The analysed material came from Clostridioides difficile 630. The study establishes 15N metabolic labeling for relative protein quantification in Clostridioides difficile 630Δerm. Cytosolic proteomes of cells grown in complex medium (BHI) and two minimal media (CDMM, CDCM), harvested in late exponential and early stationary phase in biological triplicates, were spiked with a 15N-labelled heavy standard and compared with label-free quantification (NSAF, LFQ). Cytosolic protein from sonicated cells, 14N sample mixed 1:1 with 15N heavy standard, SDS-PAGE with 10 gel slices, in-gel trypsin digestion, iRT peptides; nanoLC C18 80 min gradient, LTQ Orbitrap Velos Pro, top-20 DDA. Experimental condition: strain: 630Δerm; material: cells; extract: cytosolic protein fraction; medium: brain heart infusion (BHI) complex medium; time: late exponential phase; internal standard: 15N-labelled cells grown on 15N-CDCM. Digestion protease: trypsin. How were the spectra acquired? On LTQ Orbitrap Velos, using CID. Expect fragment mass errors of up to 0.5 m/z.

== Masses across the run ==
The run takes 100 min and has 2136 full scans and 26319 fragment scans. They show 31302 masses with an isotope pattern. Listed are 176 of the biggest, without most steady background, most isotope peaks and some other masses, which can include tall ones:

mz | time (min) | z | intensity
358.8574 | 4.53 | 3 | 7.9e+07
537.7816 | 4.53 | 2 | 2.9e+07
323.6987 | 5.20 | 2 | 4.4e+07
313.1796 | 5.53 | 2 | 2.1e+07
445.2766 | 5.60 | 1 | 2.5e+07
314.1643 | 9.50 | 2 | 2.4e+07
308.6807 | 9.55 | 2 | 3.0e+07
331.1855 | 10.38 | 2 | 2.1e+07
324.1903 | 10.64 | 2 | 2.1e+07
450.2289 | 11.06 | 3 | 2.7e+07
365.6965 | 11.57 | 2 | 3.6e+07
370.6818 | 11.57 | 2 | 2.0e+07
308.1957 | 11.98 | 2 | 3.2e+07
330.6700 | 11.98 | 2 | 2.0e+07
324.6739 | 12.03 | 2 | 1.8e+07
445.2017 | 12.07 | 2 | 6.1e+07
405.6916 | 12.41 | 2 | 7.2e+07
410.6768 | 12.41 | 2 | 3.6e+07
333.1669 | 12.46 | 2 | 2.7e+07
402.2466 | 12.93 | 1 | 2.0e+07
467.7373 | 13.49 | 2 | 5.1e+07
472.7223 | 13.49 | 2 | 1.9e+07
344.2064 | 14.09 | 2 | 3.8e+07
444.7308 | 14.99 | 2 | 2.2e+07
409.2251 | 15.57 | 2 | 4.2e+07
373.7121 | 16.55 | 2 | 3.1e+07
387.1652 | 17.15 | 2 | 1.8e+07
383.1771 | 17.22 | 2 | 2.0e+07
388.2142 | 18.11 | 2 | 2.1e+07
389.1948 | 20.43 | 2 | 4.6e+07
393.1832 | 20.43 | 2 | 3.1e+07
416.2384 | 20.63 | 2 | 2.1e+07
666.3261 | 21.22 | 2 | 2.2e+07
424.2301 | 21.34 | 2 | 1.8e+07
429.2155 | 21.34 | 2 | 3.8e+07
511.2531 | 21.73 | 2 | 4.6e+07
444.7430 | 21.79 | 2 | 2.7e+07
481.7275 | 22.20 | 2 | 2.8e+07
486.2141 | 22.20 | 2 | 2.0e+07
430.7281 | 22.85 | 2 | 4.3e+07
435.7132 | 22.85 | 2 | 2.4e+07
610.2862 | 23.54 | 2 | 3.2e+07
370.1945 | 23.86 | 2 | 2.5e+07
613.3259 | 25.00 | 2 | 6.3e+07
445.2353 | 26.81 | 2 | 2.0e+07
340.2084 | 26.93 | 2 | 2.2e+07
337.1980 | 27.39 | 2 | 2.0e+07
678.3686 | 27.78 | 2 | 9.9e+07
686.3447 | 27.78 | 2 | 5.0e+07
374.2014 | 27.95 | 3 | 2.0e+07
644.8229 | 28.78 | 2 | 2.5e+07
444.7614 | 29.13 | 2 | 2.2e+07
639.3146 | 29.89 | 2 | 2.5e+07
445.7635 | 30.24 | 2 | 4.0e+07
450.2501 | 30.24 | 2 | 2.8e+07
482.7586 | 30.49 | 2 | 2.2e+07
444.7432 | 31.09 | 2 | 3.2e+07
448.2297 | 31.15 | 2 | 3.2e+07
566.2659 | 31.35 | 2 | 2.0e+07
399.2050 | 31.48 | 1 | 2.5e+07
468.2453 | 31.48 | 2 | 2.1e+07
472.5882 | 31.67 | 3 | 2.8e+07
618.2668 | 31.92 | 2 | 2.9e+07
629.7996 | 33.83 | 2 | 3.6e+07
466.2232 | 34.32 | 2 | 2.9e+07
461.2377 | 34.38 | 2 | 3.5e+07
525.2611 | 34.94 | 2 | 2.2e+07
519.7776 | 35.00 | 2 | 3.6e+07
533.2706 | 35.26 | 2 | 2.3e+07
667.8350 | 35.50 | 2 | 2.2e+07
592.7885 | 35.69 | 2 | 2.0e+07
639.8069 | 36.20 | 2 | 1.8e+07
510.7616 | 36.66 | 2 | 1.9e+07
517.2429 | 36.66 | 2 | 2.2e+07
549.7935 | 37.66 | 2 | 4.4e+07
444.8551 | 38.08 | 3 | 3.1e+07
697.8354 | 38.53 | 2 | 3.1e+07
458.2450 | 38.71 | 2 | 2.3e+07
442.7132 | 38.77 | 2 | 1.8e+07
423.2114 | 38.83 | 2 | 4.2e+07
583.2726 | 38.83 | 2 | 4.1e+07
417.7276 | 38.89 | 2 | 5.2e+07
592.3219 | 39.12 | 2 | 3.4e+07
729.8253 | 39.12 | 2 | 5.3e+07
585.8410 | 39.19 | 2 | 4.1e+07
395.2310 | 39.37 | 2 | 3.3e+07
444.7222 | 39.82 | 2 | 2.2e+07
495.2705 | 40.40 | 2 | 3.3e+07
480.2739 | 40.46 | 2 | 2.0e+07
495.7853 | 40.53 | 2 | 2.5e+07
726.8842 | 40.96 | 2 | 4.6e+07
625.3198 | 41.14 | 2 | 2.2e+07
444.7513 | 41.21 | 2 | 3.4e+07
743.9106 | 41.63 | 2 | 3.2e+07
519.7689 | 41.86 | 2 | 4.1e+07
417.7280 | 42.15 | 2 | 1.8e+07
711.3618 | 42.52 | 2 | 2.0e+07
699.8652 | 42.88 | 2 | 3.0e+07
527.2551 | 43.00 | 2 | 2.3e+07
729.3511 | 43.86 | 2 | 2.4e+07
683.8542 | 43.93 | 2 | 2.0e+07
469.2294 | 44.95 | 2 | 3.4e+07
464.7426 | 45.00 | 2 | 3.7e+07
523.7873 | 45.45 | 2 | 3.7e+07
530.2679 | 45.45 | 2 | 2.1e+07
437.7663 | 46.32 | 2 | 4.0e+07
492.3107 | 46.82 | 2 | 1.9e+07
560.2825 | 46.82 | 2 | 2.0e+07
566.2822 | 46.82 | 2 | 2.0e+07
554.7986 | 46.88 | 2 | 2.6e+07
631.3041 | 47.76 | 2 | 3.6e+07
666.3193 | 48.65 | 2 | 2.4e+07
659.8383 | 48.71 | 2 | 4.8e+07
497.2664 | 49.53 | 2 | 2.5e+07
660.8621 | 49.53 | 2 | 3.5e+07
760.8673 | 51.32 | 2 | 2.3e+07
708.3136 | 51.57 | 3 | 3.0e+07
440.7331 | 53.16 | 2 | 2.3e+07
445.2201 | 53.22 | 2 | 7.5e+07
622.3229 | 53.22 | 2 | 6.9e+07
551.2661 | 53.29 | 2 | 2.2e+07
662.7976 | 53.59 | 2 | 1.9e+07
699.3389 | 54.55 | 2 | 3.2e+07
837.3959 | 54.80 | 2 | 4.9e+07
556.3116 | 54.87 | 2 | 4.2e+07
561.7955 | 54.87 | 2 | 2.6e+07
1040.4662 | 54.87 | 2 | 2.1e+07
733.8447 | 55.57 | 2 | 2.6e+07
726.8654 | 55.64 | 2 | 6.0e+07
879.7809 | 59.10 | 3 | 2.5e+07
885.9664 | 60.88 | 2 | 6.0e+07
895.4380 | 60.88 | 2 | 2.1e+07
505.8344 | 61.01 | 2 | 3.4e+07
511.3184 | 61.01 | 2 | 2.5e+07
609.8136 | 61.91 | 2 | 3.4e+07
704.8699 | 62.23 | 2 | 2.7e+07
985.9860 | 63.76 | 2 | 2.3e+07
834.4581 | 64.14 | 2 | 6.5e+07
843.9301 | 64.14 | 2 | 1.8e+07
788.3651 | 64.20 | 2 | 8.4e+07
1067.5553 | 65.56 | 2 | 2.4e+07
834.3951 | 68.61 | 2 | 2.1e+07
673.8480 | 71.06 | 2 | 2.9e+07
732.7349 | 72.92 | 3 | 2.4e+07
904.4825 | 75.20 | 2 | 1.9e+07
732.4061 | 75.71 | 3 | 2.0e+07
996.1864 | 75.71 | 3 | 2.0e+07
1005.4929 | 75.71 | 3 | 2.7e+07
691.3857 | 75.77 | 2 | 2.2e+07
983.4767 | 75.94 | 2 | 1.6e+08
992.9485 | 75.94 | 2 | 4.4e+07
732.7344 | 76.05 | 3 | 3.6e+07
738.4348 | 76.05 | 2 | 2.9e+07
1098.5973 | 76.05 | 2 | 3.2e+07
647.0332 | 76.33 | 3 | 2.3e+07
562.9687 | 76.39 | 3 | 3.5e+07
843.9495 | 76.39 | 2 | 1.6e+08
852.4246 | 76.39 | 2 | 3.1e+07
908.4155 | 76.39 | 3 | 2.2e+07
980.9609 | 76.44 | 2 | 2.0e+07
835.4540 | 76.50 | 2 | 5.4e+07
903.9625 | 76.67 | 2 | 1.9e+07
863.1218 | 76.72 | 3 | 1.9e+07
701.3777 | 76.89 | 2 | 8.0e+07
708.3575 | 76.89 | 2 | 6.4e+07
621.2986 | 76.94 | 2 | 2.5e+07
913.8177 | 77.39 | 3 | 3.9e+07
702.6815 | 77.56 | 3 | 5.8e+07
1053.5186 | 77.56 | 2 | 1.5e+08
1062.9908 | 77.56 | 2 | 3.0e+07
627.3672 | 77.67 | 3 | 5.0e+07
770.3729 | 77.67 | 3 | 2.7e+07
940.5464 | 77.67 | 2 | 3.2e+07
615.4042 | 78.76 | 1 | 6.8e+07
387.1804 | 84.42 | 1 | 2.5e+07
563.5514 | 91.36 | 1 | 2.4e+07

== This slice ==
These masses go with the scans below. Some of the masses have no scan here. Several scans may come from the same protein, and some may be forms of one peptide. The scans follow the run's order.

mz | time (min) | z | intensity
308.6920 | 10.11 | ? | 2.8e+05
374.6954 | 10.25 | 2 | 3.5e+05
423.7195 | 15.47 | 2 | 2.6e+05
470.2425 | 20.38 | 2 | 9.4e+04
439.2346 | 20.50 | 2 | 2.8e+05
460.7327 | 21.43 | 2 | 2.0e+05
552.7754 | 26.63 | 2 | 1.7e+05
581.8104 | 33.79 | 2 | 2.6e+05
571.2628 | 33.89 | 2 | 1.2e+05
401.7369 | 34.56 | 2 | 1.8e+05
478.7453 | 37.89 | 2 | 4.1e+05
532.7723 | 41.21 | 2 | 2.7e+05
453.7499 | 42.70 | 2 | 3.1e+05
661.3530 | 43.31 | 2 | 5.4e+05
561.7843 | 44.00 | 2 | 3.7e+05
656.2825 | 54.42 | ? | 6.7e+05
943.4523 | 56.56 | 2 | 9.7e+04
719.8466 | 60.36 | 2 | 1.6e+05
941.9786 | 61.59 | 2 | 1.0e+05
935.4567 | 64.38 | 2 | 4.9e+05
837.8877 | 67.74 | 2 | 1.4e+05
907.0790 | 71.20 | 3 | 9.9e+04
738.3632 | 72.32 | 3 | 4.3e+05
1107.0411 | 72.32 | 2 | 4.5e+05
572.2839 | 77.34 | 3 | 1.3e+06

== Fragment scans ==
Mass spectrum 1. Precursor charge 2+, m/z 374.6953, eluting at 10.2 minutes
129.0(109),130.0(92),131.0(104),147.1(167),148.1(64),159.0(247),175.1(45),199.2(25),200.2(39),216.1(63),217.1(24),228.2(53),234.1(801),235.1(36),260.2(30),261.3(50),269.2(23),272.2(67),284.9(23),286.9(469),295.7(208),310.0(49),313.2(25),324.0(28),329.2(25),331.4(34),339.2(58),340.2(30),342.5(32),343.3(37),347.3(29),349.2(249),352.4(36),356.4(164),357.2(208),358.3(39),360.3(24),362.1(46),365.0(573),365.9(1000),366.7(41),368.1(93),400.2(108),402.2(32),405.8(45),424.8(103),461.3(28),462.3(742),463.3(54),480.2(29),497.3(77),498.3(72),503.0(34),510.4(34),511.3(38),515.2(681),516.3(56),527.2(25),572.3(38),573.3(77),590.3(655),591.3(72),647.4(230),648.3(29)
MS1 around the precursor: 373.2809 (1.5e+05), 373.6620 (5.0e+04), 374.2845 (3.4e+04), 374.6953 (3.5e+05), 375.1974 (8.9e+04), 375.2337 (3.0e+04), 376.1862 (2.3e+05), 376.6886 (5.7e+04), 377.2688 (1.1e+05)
Possible peptides:
1) TGQIDSK (confidence 99%)
Fragment annotation: 147.1 = y1; 234.1 = y2; 349.2 = y3; 462.3 = y4; 590.3 = y5; 295.7 = y5++; 647.4 = y6; 159.0 = b2; 400.2 = b4; 515.2 = b5; 129.0 = y1-H2O; 572.3 = y5-H2O; 573.3 = y5-NH3; 269.2 = b3-H2O; 497.3 = b5-H2O; 131.0 = a2; 365.9 = p-H2O++; 463.3 = y4 isotope; 516.3 = b5 isotope; 591.3 = y5 isotope; 648.3 = y6 isotope

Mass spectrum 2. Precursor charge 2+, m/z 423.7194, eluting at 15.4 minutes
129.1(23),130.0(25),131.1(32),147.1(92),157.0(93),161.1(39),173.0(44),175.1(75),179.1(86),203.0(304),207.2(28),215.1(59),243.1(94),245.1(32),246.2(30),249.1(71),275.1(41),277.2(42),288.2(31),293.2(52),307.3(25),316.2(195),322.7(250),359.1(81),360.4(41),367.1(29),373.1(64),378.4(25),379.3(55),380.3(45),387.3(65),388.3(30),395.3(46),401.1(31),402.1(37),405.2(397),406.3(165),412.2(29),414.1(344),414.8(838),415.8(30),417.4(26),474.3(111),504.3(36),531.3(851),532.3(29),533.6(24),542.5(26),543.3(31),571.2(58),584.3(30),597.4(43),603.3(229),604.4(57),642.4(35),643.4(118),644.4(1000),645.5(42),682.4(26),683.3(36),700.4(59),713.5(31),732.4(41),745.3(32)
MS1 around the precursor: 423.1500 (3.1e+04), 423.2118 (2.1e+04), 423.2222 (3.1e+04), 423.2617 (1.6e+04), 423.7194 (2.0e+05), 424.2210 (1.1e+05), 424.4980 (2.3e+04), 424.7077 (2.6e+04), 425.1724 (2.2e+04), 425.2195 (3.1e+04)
Possible peptides:
1) SDLGNNVK (confidence 99%)
Fragment annotation: 147.1 = y1; 246.2 = y2; 474.3 = y4; 531.3 = y5; 644.4 = y6; 322.7 = y6++; 203.0 = b2; 316.2 = b3; 373.1 = b4; 700.4 = b7; 129.1 = y1-H2O; 584.3 = b6-NH3; 682.4 = b7-H2O; 683.3 = b7-NH3; 175.1 = a2; 288.2 = a3; 414.8 = p-H2O++; 532.3 = y5 isotope; 645.5 = y6 isotope

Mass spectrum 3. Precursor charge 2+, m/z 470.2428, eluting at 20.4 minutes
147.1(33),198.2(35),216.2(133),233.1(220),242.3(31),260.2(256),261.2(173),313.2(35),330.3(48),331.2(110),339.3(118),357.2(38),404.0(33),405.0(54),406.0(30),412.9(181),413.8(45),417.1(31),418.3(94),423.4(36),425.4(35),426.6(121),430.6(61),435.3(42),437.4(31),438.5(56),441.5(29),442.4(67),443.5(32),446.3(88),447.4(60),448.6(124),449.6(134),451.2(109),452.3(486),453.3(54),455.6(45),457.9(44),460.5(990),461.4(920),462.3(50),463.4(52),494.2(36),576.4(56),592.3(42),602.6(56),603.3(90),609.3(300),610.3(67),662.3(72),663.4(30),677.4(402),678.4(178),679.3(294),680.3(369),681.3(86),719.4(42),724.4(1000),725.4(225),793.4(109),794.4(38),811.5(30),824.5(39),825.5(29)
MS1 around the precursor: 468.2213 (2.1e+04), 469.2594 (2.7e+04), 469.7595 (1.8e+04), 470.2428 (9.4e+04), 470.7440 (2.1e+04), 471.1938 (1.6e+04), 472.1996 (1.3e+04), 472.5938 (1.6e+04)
Possible peptides:
1) SKDYGELK (confidence 99%)
Fragment annotation: 147.1 = y1; 260.2 = y2; 446.3 = y4; 609.3 = y5; 724.4 = y6; 216.2 = b2; 331.2 = b3; 494.2 = b4; 680.3 = b6; 793.4 = b7; 242.3 = y2-H2O; 592.3 = y5-NH3; 198.2 = b2-H2O; 313.2 = b3-H2O; 662.3 = b6-H2O; 610.3 = y5 isotope; 681.3 = b6 isotope; 725.4 = y6 isotope; 794.4 = b7 isotope

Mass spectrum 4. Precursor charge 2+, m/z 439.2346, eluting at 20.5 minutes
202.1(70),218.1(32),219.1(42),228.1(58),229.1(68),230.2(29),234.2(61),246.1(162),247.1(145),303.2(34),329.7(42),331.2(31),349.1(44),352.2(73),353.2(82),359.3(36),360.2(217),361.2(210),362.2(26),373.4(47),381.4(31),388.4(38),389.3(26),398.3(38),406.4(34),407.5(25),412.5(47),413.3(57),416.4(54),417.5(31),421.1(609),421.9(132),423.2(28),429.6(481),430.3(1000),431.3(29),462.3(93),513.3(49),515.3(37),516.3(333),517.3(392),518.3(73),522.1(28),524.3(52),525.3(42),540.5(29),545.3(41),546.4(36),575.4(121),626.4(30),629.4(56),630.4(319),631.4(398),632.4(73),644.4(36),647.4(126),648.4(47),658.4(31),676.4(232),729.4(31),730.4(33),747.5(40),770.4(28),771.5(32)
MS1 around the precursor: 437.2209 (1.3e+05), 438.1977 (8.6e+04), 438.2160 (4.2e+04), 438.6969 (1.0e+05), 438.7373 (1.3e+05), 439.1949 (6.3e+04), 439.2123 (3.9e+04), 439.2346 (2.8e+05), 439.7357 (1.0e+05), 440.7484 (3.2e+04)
Possible peptides:
1) NSTIIDSK (confidence 99%)
Fragment annotation: 234.2 = y2; 462.3 = y4; 575.4 = y5; 676.4 = y6; 202.1 = b2; 303.2 = b3; 644.4 = b6; 331.2 = y3-H2O; 658.4 = y6-H2O; 398.3 = b4-H2O; 626.4 = b6-H2O; 430.3 = p-H2O++

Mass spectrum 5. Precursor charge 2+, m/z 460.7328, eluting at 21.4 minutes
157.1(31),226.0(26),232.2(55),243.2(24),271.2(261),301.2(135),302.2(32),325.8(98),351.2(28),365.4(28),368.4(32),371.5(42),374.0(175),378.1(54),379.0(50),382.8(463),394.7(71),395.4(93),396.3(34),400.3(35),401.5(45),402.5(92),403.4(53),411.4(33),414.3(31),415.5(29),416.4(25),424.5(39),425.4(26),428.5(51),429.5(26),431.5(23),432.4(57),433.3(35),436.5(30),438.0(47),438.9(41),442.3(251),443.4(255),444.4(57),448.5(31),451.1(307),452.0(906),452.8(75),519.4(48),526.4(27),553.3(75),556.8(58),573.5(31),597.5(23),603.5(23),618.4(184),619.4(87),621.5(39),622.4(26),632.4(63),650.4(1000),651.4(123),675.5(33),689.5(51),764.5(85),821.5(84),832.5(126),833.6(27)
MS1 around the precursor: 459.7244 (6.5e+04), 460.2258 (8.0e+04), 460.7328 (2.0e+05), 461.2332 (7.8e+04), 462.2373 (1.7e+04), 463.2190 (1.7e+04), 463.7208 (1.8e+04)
Possible peptides:
1) VGNPTGYGR (confidence 99%)
Fragment annotation: 232.2 = y2; 395.4 = y3; 553.3 = y5; 650.4 = y6; 325.8 = y6++; 764.5 = y7; 382.8 = y7++; 821.5 = y8; 271.2 = b3; 368.4 = b4; 526.4 = b6; 689.5 = b7; 632.4 = y6-H2O; 374.0 = y7-H2O++; 402.5 = y8-H2O++; 351.2 = b4-NH3; 243.2 = a3; 452.0 = p-H2O++; 396.3 = y3 isotope; 651.4 = y6 isotope

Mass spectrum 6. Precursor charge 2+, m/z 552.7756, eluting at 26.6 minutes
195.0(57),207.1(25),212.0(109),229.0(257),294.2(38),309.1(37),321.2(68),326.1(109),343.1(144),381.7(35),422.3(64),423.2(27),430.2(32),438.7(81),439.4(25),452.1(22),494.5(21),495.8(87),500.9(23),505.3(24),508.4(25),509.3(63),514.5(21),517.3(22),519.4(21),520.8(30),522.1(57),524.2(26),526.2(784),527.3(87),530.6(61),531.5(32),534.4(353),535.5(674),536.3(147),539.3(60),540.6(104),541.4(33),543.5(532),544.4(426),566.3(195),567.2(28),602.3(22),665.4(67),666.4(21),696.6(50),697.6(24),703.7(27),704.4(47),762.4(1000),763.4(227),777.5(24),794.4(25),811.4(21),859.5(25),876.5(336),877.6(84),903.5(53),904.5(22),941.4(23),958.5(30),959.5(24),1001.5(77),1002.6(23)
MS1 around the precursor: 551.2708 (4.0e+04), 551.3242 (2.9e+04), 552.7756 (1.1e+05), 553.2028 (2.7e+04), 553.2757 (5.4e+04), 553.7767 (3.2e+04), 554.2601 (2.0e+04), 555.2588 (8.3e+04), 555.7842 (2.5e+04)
Possible peptides:
1) NNNPVGSGAFK (confidence 99%)
Fragment annotation: 294.2 = y2; 509.3 = y5; 566.3 = y6; 762.4 = y8; 381.7 = y8++; 876.5 = y9; 438.7 = y9++; 495.8 = y10++; 229.0 = b2; 343.1 = b3; 539.3 = b5; 811.4 = b9; 958.5 = b10; 859.5 = y9-NH3; 212.0 = b2-NH3; 326.1 = b3-NH3; 794.4 = b9-NH3; 941.4 = b10-NH3; 543.5 = p-H2O++; 567.2 = y6 isotope; 763.4 = y8 isotope; 877.6 = y9 isotope

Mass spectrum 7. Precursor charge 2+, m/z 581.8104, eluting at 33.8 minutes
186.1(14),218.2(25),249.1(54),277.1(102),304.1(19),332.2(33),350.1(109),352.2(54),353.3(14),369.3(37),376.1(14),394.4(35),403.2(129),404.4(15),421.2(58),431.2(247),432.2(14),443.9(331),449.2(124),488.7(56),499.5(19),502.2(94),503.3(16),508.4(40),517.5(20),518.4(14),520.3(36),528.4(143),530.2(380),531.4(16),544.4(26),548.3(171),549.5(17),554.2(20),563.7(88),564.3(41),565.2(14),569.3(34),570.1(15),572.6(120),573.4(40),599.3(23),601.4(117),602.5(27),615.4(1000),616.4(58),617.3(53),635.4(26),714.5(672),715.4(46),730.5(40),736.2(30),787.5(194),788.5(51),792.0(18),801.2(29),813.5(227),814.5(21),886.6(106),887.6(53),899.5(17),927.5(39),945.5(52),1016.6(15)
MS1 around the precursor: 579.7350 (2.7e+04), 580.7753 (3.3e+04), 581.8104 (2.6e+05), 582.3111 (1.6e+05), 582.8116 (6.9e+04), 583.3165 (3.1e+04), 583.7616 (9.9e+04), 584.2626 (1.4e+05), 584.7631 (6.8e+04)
Possible peptides:
1) EGYVVSPNVAK (confidence 99%)
Fragment annotation: 218.2 = y2; 528.4 = y5; 615.4 = y6; 714.5 = y7; 813.5 = y8; 517.5 = y10++; 350.1 = b3; 449.2 = b4; 548.3 = b5; 635.4 = b6; 945.5 = b9; 332.2 = b3-H2O; 530.2 = b5-H2O; 927.5 = b9-H2O; 421.2 = a4; 520.3 = a5; 431.2 = b4-H2O or y4; 572.6 = p-H2O++; 531.4 = b5-H2O isotope; 616.4 = y6 isotope; 715.4 = y7 isotope; 814.5 = y8 isotope

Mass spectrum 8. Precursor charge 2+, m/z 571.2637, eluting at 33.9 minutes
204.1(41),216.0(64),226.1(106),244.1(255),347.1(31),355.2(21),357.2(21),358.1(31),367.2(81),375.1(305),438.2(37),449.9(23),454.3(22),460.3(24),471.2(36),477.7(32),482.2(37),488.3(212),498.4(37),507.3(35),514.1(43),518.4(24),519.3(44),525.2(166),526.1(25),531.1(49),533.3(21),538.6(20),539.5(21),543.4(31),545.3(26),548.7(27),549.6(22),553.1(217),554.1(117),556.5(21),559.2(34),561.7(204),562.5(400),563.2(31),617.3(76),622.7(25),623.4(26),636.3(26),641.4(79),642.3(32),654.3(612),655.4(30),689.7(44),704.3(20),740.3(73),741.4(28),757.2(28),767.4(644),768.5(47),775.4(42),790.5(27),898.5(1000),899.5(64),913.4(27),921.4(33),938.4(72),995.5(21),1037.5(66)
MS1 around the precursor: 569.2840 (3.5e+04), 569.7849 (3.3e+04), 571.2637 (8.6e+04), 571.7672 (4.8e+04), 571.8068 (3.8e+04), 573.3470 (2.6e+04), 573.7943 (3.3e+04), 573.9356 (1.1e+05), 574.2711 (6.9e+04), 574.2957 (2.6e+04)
Possible peptides:
1) NEMIESAYGK (confidence 99%)
Fragment annotation: 204.1 = y2; 367.2 = y3; 438.2 = y4; 525.2 = y5; 654.3 = y6; 767.4 = y7; 898.5 = y8; 244.1 = b2; 375.1 = b3; 488.3 = b4; 617.3 = b5; 704.3 = b6; 775.4 = b7; 938.4 = b8; 995.5 = b9; 507.3 = y5-H2O; 636.3 = y6-H2O; 226.1 = b2-H2O; 357.2 = b3-H2O; 358.1 = b3-NH3; 471.2 = b4-NH3; 921.4 = b8-NH3; 216.0 = a2; 347.1 = a3; 460.3 = a4; 562.5 = p-H2O++; 526.1 = y5 isotope; 655.4 = y6 isotope; 768.5 = y7 isotope; 899.5 = y8 isotope

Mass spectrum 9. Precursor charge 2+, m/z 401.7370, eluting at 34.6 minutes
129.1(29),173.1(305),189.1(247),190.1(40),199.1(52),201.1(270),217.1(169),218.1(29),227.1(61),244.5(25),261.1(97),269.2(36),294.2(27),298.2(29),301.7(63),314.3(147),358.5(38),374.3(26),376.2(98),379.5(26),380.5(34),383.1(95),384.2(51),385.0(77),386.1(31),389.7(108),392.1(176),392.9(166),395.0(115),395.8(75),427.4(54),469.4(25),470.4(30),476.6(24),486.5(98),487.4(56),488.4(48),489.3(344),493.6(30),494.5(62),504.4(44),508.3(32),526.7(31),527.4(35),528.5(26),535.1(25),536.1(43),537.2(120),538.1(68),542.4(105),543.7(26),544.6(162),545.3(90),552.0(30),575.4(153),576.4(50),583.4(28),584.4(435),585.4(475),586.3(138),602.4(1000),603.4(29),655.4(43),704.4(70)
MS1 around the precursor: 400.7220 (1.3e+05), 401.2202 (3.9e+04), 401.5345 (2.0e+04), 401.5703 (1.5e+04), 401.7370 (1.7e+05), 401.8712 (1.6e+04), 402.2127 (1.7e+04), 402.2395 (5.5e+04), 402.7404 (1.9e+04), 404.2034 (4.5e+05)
Possible peptides:
1) SLLIDNK (confidence 99%)
Fragment annotation: 261.1 = y2; 376.2 = y3; 489.3 = y4; 602.4 = y5; 201.1 = b2; 314.3 = b3; 427.4 = b4; 542.4 = b5; 585.4 = y5-NH3; 173.1 = a2; 586.3 = y5-NH3 isotope; 603.4 = y5 isotope

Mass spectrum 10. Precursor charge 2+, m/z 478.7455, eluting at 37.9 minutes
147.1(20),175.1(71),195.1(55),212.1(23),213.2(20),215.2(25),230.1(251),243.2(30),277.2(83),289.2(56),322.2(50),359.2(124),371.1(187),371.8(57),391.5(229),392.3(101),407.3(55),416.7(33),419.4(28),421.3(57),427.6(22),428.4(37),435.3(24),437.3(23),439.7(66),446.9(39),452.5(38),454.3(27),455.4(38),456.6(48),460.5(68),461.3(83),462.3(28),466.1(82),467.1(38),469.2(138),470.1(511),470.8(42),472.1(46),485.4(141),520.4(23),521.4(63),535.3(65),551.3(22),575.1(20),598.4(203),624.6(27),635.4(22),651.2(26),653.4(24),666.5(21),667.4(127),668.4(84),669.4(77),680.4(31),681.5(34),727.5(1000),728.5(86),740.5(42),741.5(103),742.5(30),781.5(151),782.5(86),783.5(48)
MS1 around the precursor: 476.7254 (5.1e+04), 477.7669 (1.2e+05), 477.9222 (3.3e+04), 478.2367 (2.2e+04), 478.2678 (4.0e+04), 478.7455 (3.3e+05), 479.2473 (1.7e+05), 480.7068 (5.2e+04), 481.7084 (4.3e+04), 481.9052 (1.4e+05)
Possible peptides:
1) TQEIYFR (confidence 99%)
Fragment annotation: 322.2 = y2; 485.4 = y3; 598.4 = y4; 727.5 = y5; 230.1 = b2; 359.2 = b3; 635.4 = b5; 782.5 = b6; 212.1 = b2-H2O; 454.3 = b4-H2O; 455.4 = b4-NH3; 470.1 = p-H2O++; 728.5 = y5 isotope; 783.5 = b6 isotope

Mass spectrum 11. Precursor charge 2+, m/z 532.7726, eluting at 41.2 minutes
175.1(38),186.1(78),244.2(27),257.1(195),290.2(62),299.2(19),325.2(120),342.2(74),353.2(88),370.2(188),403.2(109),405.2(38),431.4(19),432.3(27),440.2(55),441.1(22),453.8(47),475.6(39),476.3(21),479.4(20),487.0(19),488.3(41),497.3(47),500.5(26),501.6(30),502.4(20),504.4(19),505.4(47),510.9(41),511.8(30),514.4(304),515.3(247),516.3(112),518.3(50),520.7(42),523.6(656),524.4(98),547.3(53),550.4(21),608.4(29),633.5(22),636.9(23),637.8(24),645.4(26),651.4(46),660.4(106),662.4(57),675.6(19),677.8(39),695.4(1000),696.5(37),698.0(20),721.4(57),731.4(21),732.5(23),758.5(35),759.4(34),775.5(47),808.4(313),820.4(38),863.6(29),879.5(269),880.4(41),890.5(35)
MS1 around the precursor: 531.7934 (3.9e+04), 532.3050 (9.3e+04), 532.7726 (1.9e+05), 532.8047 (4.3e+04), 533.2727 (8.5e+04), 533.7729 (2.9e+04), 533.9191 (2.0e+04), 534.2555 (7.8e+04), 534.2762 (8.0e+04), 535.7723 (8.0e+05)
Possible peptides:
1) ANALYEIDR (confidence 99%)
Fragment annotation: 175.1 = y1; 290.2 = y2; 403.2 = y3; 695.4 = y5; 808.4 = y6; 879.5 = y7; 497.3 = y8++; 186.1 = b2; 257.1 = b3; 370.2 = b4; 662.4 = b6; 775.5 = b7; 890.5 = b8; 353.2 = b4-NH3; 645.4 = b6-NH3; 758.5 = b7-NH3; 342.2 = a4; 523.6 = p-H2O++; 696.5 = y5 isotope; 880.4 = y7 isotope

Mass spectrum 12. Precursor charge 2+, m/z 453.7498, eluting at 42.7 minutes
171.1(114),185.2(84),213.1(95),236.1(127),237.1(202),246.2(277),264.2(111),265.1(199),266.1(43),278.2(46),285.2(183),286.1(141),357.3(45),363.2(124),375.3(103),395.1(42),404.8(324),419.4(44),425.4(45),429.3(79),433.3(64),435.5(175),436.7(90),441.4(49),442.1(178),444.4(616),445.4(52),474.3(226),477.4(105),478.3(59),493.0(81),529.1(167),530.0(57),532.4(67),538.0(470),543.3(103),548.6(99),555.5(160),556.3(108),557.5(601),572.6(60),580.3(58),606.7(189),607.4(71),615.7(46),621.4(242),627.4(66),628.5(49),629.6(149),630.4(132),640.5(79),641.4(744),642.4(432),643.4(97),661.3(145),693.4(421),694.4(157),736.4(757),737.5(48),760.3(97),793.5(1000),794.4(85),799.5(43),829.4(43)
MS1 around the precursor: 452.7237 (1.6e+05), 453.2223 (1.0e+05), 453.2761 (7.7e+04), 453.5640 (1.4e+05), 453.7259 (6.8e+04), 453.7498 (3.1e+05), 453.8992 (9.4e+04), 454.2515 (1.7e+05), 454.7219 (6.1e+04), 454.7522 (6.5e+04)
Possible peptides:
1) IGDFVEVK (confidence 99%)
Fragment annotation: 246.2 = y2; 375.3 = y3; 474.3 = y4; 621.4 = y5; 736.4 = y6; 793.5 = y7; 171.1 = b2; 286.1 = b3; 433.3 = b4; 532.4 = b5; 661.3 = b6; 760.3 = b7; 357.3 = y3-H2O; 444.4 = p-H2O++; 737.5 = y6 isotope; 794.4 = y7 isotope

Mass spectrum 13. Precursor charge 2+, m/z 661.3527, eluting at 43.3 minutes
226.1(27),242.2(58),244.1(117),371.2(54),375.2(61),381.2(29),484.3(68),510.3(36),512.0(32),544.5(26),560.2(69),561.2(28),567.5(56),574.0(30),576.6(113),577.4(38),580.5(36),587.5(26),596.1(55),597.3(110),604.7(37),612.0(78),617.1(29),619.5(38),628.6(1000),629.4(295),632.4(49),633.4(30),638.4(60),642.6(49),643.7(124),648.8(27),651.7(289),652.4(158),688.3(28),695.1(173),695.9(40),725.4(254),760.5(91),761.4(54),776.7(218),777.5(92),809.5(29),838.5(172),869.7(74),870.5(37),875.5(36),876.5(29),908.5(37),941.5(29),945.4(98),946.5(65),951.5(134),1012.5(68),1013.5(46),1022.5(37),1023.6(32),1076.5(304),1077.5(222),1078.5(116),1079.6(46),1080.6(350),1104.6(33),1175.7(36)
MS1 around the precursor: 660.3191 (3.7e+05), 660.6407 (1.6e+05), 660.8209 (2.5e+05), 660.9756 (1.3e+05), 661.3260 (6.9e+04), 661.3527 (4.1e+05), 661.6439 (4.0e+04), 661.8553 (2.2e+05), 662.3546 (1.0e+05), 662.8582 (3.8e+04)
Possible peptides:
1) IQELLSQEYAK (confidence 99%)
Fragment annotation: 381.2 = y3; 510.3 = y4; 638.4 = y5; 725.4 = y6; 838.5 = y7; 951.5 = y8; 1080.6 = y9; 242.2 = b2; 371.2 = b3; 484.3 = b4; 597.3 = b5; 941.5 = b8; 1104.6 = b9; 1175.7 = b10

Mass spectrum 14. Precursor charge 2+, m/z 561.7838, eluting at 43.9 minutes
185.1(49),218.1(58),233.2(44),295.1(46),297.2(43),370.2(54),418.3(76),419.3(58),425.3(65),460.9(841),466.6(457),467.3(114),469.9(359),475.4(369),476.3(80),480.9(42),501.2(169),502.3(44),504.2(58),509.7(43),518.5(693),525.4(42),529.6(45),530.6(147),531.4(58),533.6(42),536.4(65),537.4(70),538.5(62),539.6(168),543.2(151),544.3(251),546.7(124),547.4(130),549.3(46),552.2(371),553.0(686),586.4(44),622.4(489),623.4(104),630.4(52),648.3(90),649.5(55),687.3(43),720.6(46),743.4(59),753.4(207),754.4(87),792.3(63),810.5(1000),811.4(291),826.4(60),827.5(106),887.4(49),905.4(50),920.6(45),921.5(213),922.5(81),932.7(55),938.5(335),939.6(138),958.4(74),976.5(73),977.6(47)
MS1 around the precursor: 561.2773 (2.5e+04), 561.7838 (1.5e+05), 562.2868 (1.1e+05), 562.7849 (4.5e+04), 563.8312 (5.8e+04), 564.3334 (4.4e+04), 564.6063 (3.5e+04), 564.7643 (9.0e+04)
Possible peptides:
1) SPQGMFGSIAK (confidence 99%)
Fragment annotation: 218.1 = y2; 418.3 = y4; 475.4 = y5; 622.4 = y6; 753.4 = y7; 810.5 = y8; 938.5 = y9; 469.9 = y9++; 518.5 = y10++; 185.1 = b2; 370.2 = b4; 501.2 = b5; 648.3 = b6; 792.3 = b8; 905.4 = b9; 976.5 = b10; 921.5 = y9-NH3; 460.9 = y9-H2O++; 295.1 = b3-H2O; 687.3 = b7-H2O; 887.4 = b9-H2O; 958.4 = b10-H2O; 553.0 = p-H2O++; 476.3 = y5 isotope; 502.3 = b5 isotope; 623.4 = y6 isotope; 754.4 = y7 isotope; 811.4 = y8 isotope; 922.5 = y9-NH3 isotope; 939.6 = y9 isotope; 977.6 = b10 isotope

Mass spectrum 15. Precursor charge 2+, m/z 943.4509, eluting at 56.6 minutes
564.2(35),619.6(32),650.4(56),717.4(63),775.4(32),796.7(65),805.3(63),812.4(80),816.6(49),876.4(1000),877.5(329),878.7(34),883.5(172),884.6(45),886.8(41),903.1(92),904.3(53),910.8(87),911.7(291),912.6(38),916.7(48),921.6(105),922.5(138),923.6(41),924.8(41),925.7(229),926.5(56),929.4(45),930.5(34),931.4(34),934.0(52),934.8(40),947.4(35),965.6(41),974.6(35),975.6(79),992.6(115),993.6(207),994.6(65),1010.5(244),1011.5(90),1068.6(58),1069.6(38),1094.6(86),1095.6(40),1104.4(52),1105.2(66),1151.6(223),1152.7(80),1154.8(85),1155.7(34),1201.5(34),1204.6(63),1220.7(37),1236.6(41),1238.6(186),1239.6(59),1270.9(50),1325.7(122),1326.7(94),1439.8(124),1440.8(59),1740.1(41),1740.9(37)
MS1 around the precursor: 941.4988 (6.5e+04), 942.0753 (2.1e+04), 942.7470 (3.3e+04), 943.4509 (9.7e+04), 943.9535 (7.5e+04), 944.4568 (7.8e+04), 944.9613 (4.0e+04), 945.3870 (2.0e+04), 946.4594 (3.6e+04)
Possible peptides:
1) LYGLNSSGFAPENM[Oxidation]ELK (confidence 99%)
Fragment annotation: 650.4 = y5; 876.4 = y7; 1094.6 = y9; 1151.6 = y10; 1238.6 = y11; 1325.7 = y12; 1439.8 = y13; 1010.5 = b10; 1236.6 = b12; 929.4 = y8-H2O; 1220.7 = y11-H2O; 717.4 = b7-H2O; 775.4 = b8-NH3; 921.6 = b9-H2O; 922.5 = b9-NH3; 992.6 = b10-H2O; 993.6 = b10-NH3; 877.5 = y7 isotope; 923.6 = b9-NH3 isotope; 994.6 = b10-NH3 isotope; 1011.5 = b10 isotope; 1095.6 = y9 isotope; 1152.7 = y10 isotope; 1239.6 = y11 isotope; 1326.7 = y12 isotope; 1440.8 = y13 isotope

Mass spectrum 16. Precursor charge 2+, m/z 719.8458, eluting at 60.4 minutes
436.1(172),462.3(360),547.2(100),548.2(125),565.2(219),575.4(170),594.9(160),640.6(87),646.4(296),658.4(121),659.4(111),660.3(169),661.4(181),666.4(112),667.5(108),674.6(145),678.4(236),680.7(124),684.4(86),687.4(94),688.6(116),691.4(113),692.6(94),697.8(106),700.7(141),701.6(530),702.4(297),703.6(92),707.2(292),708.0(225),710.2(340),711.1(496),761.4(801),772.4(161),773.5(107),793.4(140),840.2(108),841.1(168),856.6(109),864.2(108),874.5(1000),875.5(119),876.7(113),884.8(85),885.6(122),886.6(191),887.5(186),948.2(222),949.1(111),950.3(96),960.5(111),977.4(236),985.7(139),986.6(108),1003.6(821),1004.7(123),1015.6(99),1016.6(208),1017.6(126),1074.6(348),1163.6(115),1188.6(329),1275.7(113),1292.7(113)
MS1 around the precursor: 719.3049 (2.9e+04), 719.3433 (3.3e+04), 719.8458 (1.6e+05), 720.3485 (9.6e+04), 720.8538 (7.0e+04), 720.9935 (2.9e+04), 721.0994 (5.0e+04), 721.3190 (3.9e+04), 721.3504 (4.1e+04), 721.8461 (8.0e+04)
Possible peptides:
1) YSNAEIDALWEK (confidence 99%)
Fragment annotation: 462.3 = y3; 575.4 = y4; 646.4 = y5; 761.4 = y6; 874.5 = y7; 1003.6 = y8; 1074.6 = y9; 1188.6 = y10; 594.9 = y10++; 1275.7 = y11; 436.1 = b4; 565.2 = b5; 678.4 = b6; 793.4 = b7; 977.4 = b9; 1163.6 = b10; 1292.7 = b11; 547.2 = b5-H2O; 548.2 = b5-NH3; 660.3 = b6-H2O; 711.1 = p-H2O++; 875.5 = y7 isotope; 1004.7 = y8 isotope

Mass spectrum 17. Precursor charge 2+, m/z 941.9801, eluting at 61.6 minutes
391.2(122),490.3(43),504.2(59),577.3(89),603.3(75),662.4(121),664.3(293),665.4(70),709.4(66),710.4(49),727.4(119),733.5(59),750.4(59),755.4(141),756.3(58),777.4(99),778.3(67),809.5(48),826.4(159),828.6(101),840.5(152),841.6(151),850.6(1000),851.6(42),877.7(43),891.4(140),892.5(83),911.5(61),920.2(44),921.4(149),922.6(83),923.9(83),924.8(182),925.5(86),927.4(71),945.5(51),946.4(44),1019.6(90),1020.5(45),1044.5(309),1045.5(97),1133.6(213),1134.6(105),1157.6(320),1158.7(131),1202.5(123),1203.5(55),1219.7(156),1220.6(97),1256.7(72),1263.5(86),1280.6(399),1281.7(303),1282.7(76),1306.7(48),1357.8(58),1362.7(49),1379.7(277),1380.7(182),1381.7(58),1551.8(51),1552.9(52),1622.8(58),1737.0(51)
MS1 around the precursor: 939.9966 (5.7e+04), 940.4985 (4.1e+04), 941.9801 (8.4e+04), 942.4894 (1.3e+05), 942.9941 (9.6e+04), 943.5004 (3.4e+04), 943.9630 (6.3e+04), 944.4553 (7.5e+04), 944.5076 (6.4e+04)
Possible peptides:
1) LNYIVFNQNISNMANK (confidence 99%)
Fragment annotation: 577.3 = y5; 664.3 = y6; 777.4 = y7; 891.4 = y8; 1019.6 = y9; 1133.6 = y10; 1280.6 = y11; 1379.7 = y12; 828.6 = y14++; 391.2 = b3; 504.2 = b4; 603.3 = b5; 750.4 = b6; 1219.7 = b10; 1306.7 = b11; 1551.8 = b13; 1622.8 = b14; 1737.0 = b15; 1263.5 = y11-NH3; 1362.7 = y12-NH3; 733.5 = b6-NH3; 665.4 = y6 isotope; 892.5 = y8 isotope; 1020.5 = y9 isotope; 1134.6 = y10 isotope; 1220.6 = b10 isotope; 1281.7 = y11 isotope; 1380.7 = y12 isotope; 1552.9 = b13 isotope

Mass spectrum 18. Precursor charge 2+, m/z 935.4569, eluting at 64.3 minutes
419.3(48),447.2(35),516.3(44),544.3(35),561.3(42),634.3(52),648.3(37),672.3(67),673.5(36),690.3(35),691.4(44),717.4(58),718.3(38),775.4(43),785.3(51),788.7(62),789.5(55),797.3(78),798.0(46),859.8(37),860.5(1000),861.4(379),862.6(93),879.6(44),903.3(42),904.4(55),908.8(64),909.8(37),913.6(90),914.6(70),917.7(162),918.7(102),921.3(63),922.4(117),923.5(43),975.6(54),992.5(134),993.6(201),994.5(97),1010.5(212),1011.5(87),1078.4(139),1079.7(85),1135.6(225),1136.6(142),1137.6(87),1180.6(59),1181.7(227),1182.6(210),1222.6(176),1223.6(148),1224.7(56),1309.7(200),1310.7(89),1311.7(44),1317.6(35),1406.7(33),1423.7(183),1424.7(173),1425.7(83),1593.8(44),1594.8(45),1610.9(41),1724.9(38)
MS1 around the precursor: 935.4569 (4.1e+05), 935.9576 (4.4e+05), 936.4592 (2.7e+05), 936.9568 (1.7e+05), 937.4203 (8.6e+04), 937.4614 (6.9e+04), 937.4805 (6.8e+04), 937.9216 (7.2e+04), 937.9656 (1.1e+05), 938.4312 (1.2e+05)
Compared with scan 15, this peptide measures about 15.99 Da lighter. The peaks in common include that scan's b10. Shifted by that mass: scan 15's y5 to 634.3, y7 to 860.5, y9 to 1078.4, y10 to 1135.6, y11 to 1222.6.
Possible peptides:
1) LYGLNSSGFAPENMELK (confidence 99%)
Fragment annotation: 634.3 = y5; 860.5 = y7; 1078.4 = y9; 1135.6 = y10; 1222.6 = y11; 1309.7 = y12; 1423.7 = y13; 447.2 = b4; 561.3 = b5; 648.3 = b6; 1010.5 = b10; 1610.9 = b15; 1406.7 = y13-NH3; 544.3 = b5-NH3; 717.4 = b7-H2O; 775.4 = b8-NH3; 922.4 = b9-NH3; 992.5 = b10-H2O; 993.6 = b10-NH3; 419.3 = a4; 861.4 = y7 isotope; 923.5 = b9-NH3 isotope; 994.5 = b10-NH3 isotope; 1011.5 = b10 isotope; 1136.6 = y10 isotope; 1223.6 = y11 isotope; 1310.7 = y12 isotope; 1424.7 = y13 isotope

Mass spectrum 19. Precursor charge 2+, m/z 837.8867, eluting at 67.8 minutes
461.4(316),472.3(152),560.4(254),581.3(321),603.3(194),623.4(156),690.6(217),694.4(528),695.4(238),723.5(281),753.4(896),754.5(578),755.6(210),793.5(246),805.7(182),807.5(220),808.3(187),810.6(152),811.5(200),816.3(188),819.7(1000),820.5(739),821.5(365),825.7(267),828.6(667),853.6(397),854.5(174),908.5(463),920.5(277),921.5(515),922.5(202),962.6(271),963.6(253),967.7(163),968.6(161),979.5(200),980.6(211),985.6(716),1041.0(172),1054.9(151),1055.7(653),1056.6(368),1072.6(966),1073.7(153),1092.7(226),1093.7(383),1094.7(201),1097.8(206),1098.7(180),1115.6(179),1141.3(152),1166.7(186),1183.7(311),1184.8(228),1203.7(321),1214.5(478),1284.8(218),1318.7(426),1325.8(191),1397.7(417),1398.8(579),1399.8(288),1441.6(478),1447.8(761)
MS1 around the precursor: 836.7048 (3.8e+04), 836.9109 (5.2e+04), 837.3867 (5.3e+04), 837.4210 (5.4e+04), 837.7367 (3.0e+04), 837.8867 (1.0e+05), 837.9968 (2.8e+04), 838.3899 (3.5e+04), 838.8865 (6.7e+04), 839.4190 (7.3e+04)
Possible peptides:
1) NIEDMSFDYVNISK (confidence 99%)
Fragment annotation: 461.4 = y4; 560.4 = y5; 723.5 = y6; 985.6 = y8; 1072.6 = y9; 1203.7 = y10; 1318.7 = y11; 1447.8 = y12; 472.3 = b4; 603.3 = b5; 1115.6 = b9; 1214.5 = b10; 1441.6 = b12; 1073.7 = y9 isotope

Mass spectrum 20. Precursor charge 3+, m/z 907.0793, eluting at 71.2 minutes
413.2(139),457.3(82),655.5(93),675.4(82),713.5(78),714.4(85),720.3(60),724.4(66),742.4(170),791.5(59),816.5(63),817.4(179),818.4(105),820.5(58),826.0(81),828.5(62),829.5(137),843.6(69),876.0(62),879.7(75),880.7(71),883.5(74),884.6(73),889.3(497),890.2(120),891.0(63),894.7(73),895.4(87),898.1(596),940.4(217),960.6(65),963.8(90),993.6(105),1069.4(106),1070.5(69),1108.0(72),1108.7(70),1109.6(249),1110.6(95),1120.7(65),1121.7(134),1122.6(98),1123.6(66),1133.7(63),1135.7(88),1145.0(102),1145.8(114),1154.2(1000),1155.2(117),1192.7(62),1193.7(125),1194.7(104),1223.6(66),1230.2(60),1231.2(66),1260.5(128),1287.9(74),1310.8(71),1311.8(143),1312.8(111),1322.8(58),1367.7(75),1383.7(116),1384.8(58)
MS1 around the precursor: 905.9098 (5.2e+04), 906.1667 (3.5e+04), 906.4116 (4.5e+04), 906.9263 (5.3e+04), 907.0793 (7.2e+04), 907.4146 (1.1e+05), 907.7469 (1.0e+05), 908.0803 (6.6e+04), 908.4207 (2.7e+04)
Possible peptides:
1) SILVPEADFYTEEGVEGYDQDTNK (confidence 90%)
Fragment annotation: 720.3 = y6; 883.5 = y7; 940.4 = y8; 1069.4 = y9; 742.4 = y13++; 1154.2 = y20++; 1260.5 = y22++; 413.2 = b4; 1135.7 = b10; 826.0 = b15++; 1230.2 = b22++; 1145.0 = y20-H2O++; 1070.5 = y9 isotope

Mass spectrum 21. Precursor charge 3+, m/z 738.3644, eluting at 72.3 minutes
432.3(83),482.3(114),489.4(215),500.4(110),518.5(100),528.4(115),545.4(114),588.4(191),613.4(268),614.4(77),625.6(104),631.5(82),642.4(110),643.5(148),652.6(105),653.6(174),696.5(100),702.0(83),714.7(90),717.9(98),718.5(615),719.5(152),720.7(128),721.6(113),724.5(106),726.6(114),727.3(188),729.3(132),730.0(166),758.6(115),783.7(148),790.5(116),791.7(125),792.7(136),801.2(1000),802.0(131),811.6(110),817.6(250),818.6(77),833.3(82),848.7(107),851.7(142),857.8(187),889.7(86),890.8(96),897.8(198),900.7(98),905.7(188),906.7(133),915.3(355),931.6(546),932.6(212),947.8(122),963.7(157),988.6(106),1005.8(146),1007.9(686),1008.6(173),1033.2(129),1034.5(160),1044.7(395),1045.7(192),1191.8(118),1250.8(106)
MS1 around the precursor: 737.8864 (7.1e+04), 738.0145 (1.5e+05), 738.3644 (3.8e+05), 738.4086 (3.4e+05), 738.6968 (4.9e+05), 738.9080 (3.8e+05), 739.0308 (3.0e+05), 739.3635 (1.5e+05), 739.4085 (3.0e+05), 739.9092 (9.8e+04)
Possible peptides:
1) EAAIDLPNLQDQDFDNPLGK (confidence 90%)
Fragment annotation: 528.4 = y5; 643.5 = y6; 790.5 = y7; 905.7 = y8; 801.2 = y14++; 857.8 = y15++; 915.3 = y16++; 500.4 = b5; 613.4 = b6; 900.7 = b16++; 1005.8 = b18++; 482.3 = b5-H2O; 614.4 = b6 isotope; 906.7 = y8 isotope

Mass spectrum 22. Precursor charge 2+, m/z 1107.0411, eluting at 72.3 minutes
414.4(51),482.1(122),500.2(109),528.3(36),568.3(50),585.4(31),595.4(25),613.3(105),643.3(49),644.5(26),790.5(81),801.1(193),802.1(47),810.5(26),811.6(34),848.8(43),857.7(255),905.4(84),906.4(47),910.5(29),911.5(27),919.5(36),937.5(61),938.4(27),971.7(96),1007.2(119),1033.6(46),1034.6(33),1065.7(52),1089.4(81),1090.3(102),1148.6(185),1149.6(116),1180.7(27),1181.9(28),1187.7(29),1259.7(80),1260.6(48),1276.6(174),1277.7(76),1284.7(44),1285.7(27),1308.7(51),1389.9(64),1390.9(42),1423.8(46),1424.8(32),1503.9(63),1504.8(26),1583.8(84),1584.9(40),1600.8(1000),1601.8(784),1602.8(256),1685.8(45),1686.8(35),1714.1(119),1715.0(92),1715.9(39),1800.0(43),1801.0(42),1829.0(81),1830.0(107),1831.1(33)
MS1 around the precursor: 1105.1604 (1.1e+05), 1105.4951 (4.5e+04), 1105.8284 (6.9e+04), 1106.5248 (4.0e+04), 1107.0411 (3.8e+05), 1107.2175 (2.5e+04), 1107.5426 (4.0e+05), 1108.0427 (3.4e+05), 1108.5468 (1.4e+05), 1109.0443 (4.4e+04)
Same neutral mass as scan 21, at another charge and at about the same time. The peaks in common include scan 21's b5, b6, y5, y6, y7, y8, y14++ and y15++.
Possible peptides:
1) EAAIDLPNLQDQDFDNPLGK (confidence 99%)
Fragment annotation: 414.4 = y4; 528.3 = y5; 643.3 = y6; 790.5 = y7; 905.4 = y8; 1033.6 = y9; 1148.6 = y10; 1276.6 = y11; 1503.9 = y13; 1600.8 = y14; 801.1 = y14++; 1714.1 = y15; 857.7 = y15++; 1829.0 = y16; 971.7 = y17++; 1007.2 = y18++; 500.2 = b5; 613.3 = b6; 937.5 = b9; 1065.7 = b10; 1180.7 = b11; 1308.7 = b12; 1423.8 = b13; 1685.8 = b15; 1259.7 = y11-NH3; 1583.8 = y14-NH3; 482.1 = b5-H2O; 595.4 = b6-H2O; 919.5 = b9-H2O; 585.4 = a6; 906.4 = y8 isotope; 938.4 = b9 isotope; 1034.6 = y9 isotope; 1149.6 = y10 isotope; 1260.6 = y11-NH3 isotope; 1277.7 = y11 isotope; 1424.8 = b13 isotope; 1504.8 = y13 isotope; 1584.9 = y14-NH3 isotope; 1601.8 = y14 isotope; 1686.8 = b15 isotope; 1715.0 = y15 isotope; 1830.0 = y16 isotope

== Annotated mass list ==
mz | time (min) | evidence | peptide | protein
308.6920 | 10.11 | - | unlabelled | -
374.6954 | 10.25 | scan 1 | TGQIDSK | lysA
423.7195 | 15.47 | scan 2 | SDLGNNVK | glmU
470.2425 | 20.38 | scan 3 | SKDYGELK | aroC
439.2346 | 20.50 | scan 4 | NSTIIDSK | glmU
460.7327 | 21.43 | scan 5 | VGNPTGYGR | glmU
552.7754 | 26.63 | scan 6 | NNNPVGSGAFK | appA
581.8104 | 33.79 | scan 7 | EGYVVSPNVAK | ggt
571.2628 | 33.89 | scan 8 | NEMIESAYGK | appA
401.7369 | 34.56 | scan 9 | SLLIDNK | ggt
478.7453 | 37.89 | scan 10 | TQEIYFR | lysA
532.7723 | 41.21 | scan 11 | ANALYEIDR | Iron-only hydrogenase, catalytic subunit HymC-like (Q180Q5)
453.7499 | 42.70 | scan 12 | IGDFVEVK | glmU
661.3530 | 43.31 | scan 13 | IQELLSQEYAK | ggt
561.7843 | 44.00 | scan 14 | SPQGMFGSIAK | Iron-only hydrogenase, catalytic subunit HymC-like (Q180Q5)
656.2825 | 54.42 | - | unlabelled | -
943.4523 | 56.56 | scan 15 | LYGLNSSGFAPENM[Oxidation]ELK | ggt
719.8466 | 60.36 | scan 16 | YSNAEIDALWEK | appA
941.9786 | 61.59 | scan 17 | LNYIVFNQNISNMANK | appA
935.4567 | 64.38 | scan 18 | LYGLNSSGFAPENMELK | ggt
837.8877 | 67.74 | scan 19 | NIEDMSFDYVNISK | aroC
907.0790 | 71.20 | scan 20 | SILVPEADFYTEEGVEGYDQDTNK | appA
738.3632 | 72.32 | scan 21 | EAAIDLPNLQDQDFDNPLGK | Iron-only hydrogenase, catalytic subunit HymC-like (Q180Q5)
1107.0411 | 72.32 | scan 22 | EAAIDLPNLQDQDFDNPLGK | Iron-only hydrogenase, catalytic subunit HymC-like (Q180Q5)
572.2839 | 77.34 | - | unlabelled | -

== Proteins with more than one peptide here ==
- Scans 1 and 10: 2 peptides of Diaminopimelate decarboxylase (lysA, Q188C1). These scans cover residues 148-154 and 169-175 of its 430 residues.
- Scans 2, 4, 5 and 12: 4 peptides of Bifunctional protein GlmU (glmU, Q181B4). These scans cover residues 131-139, 310-317 and 334-349 of its 459 residues.
- Scans 3 and 19: 2 peptides of Chorismate synthase (aroC, Q187E5). These scans cover residues 91-98 and 161-174 of its 359 residues.
- Scans 6, 8, 16, 17 and 20: 5 peptides of ABC-type transport system, oligopeptide-family solute-binding protein (appA, Q183A6). These scans cover residues 191-201, 278-293, 306-315, 323-346 and 442-453 of its 519 residues.
- Scans 7, 9, 13, 15 and 18: 4 peptides of Glutathione hydrolase proenzyme (ggt, Q18C54). These scans cover residues 82-98, 148-158, 323-333 and 336-342 of its 537 residues.
- Scans 11, 14, 21 and 22: 3 peptides of Iron-only hydrogenase, catalytic subunit HymC-like (CD630_34070, Q180Q5). These scans cover residues 327-337, 395-414 and 528-536 of its 593 residues.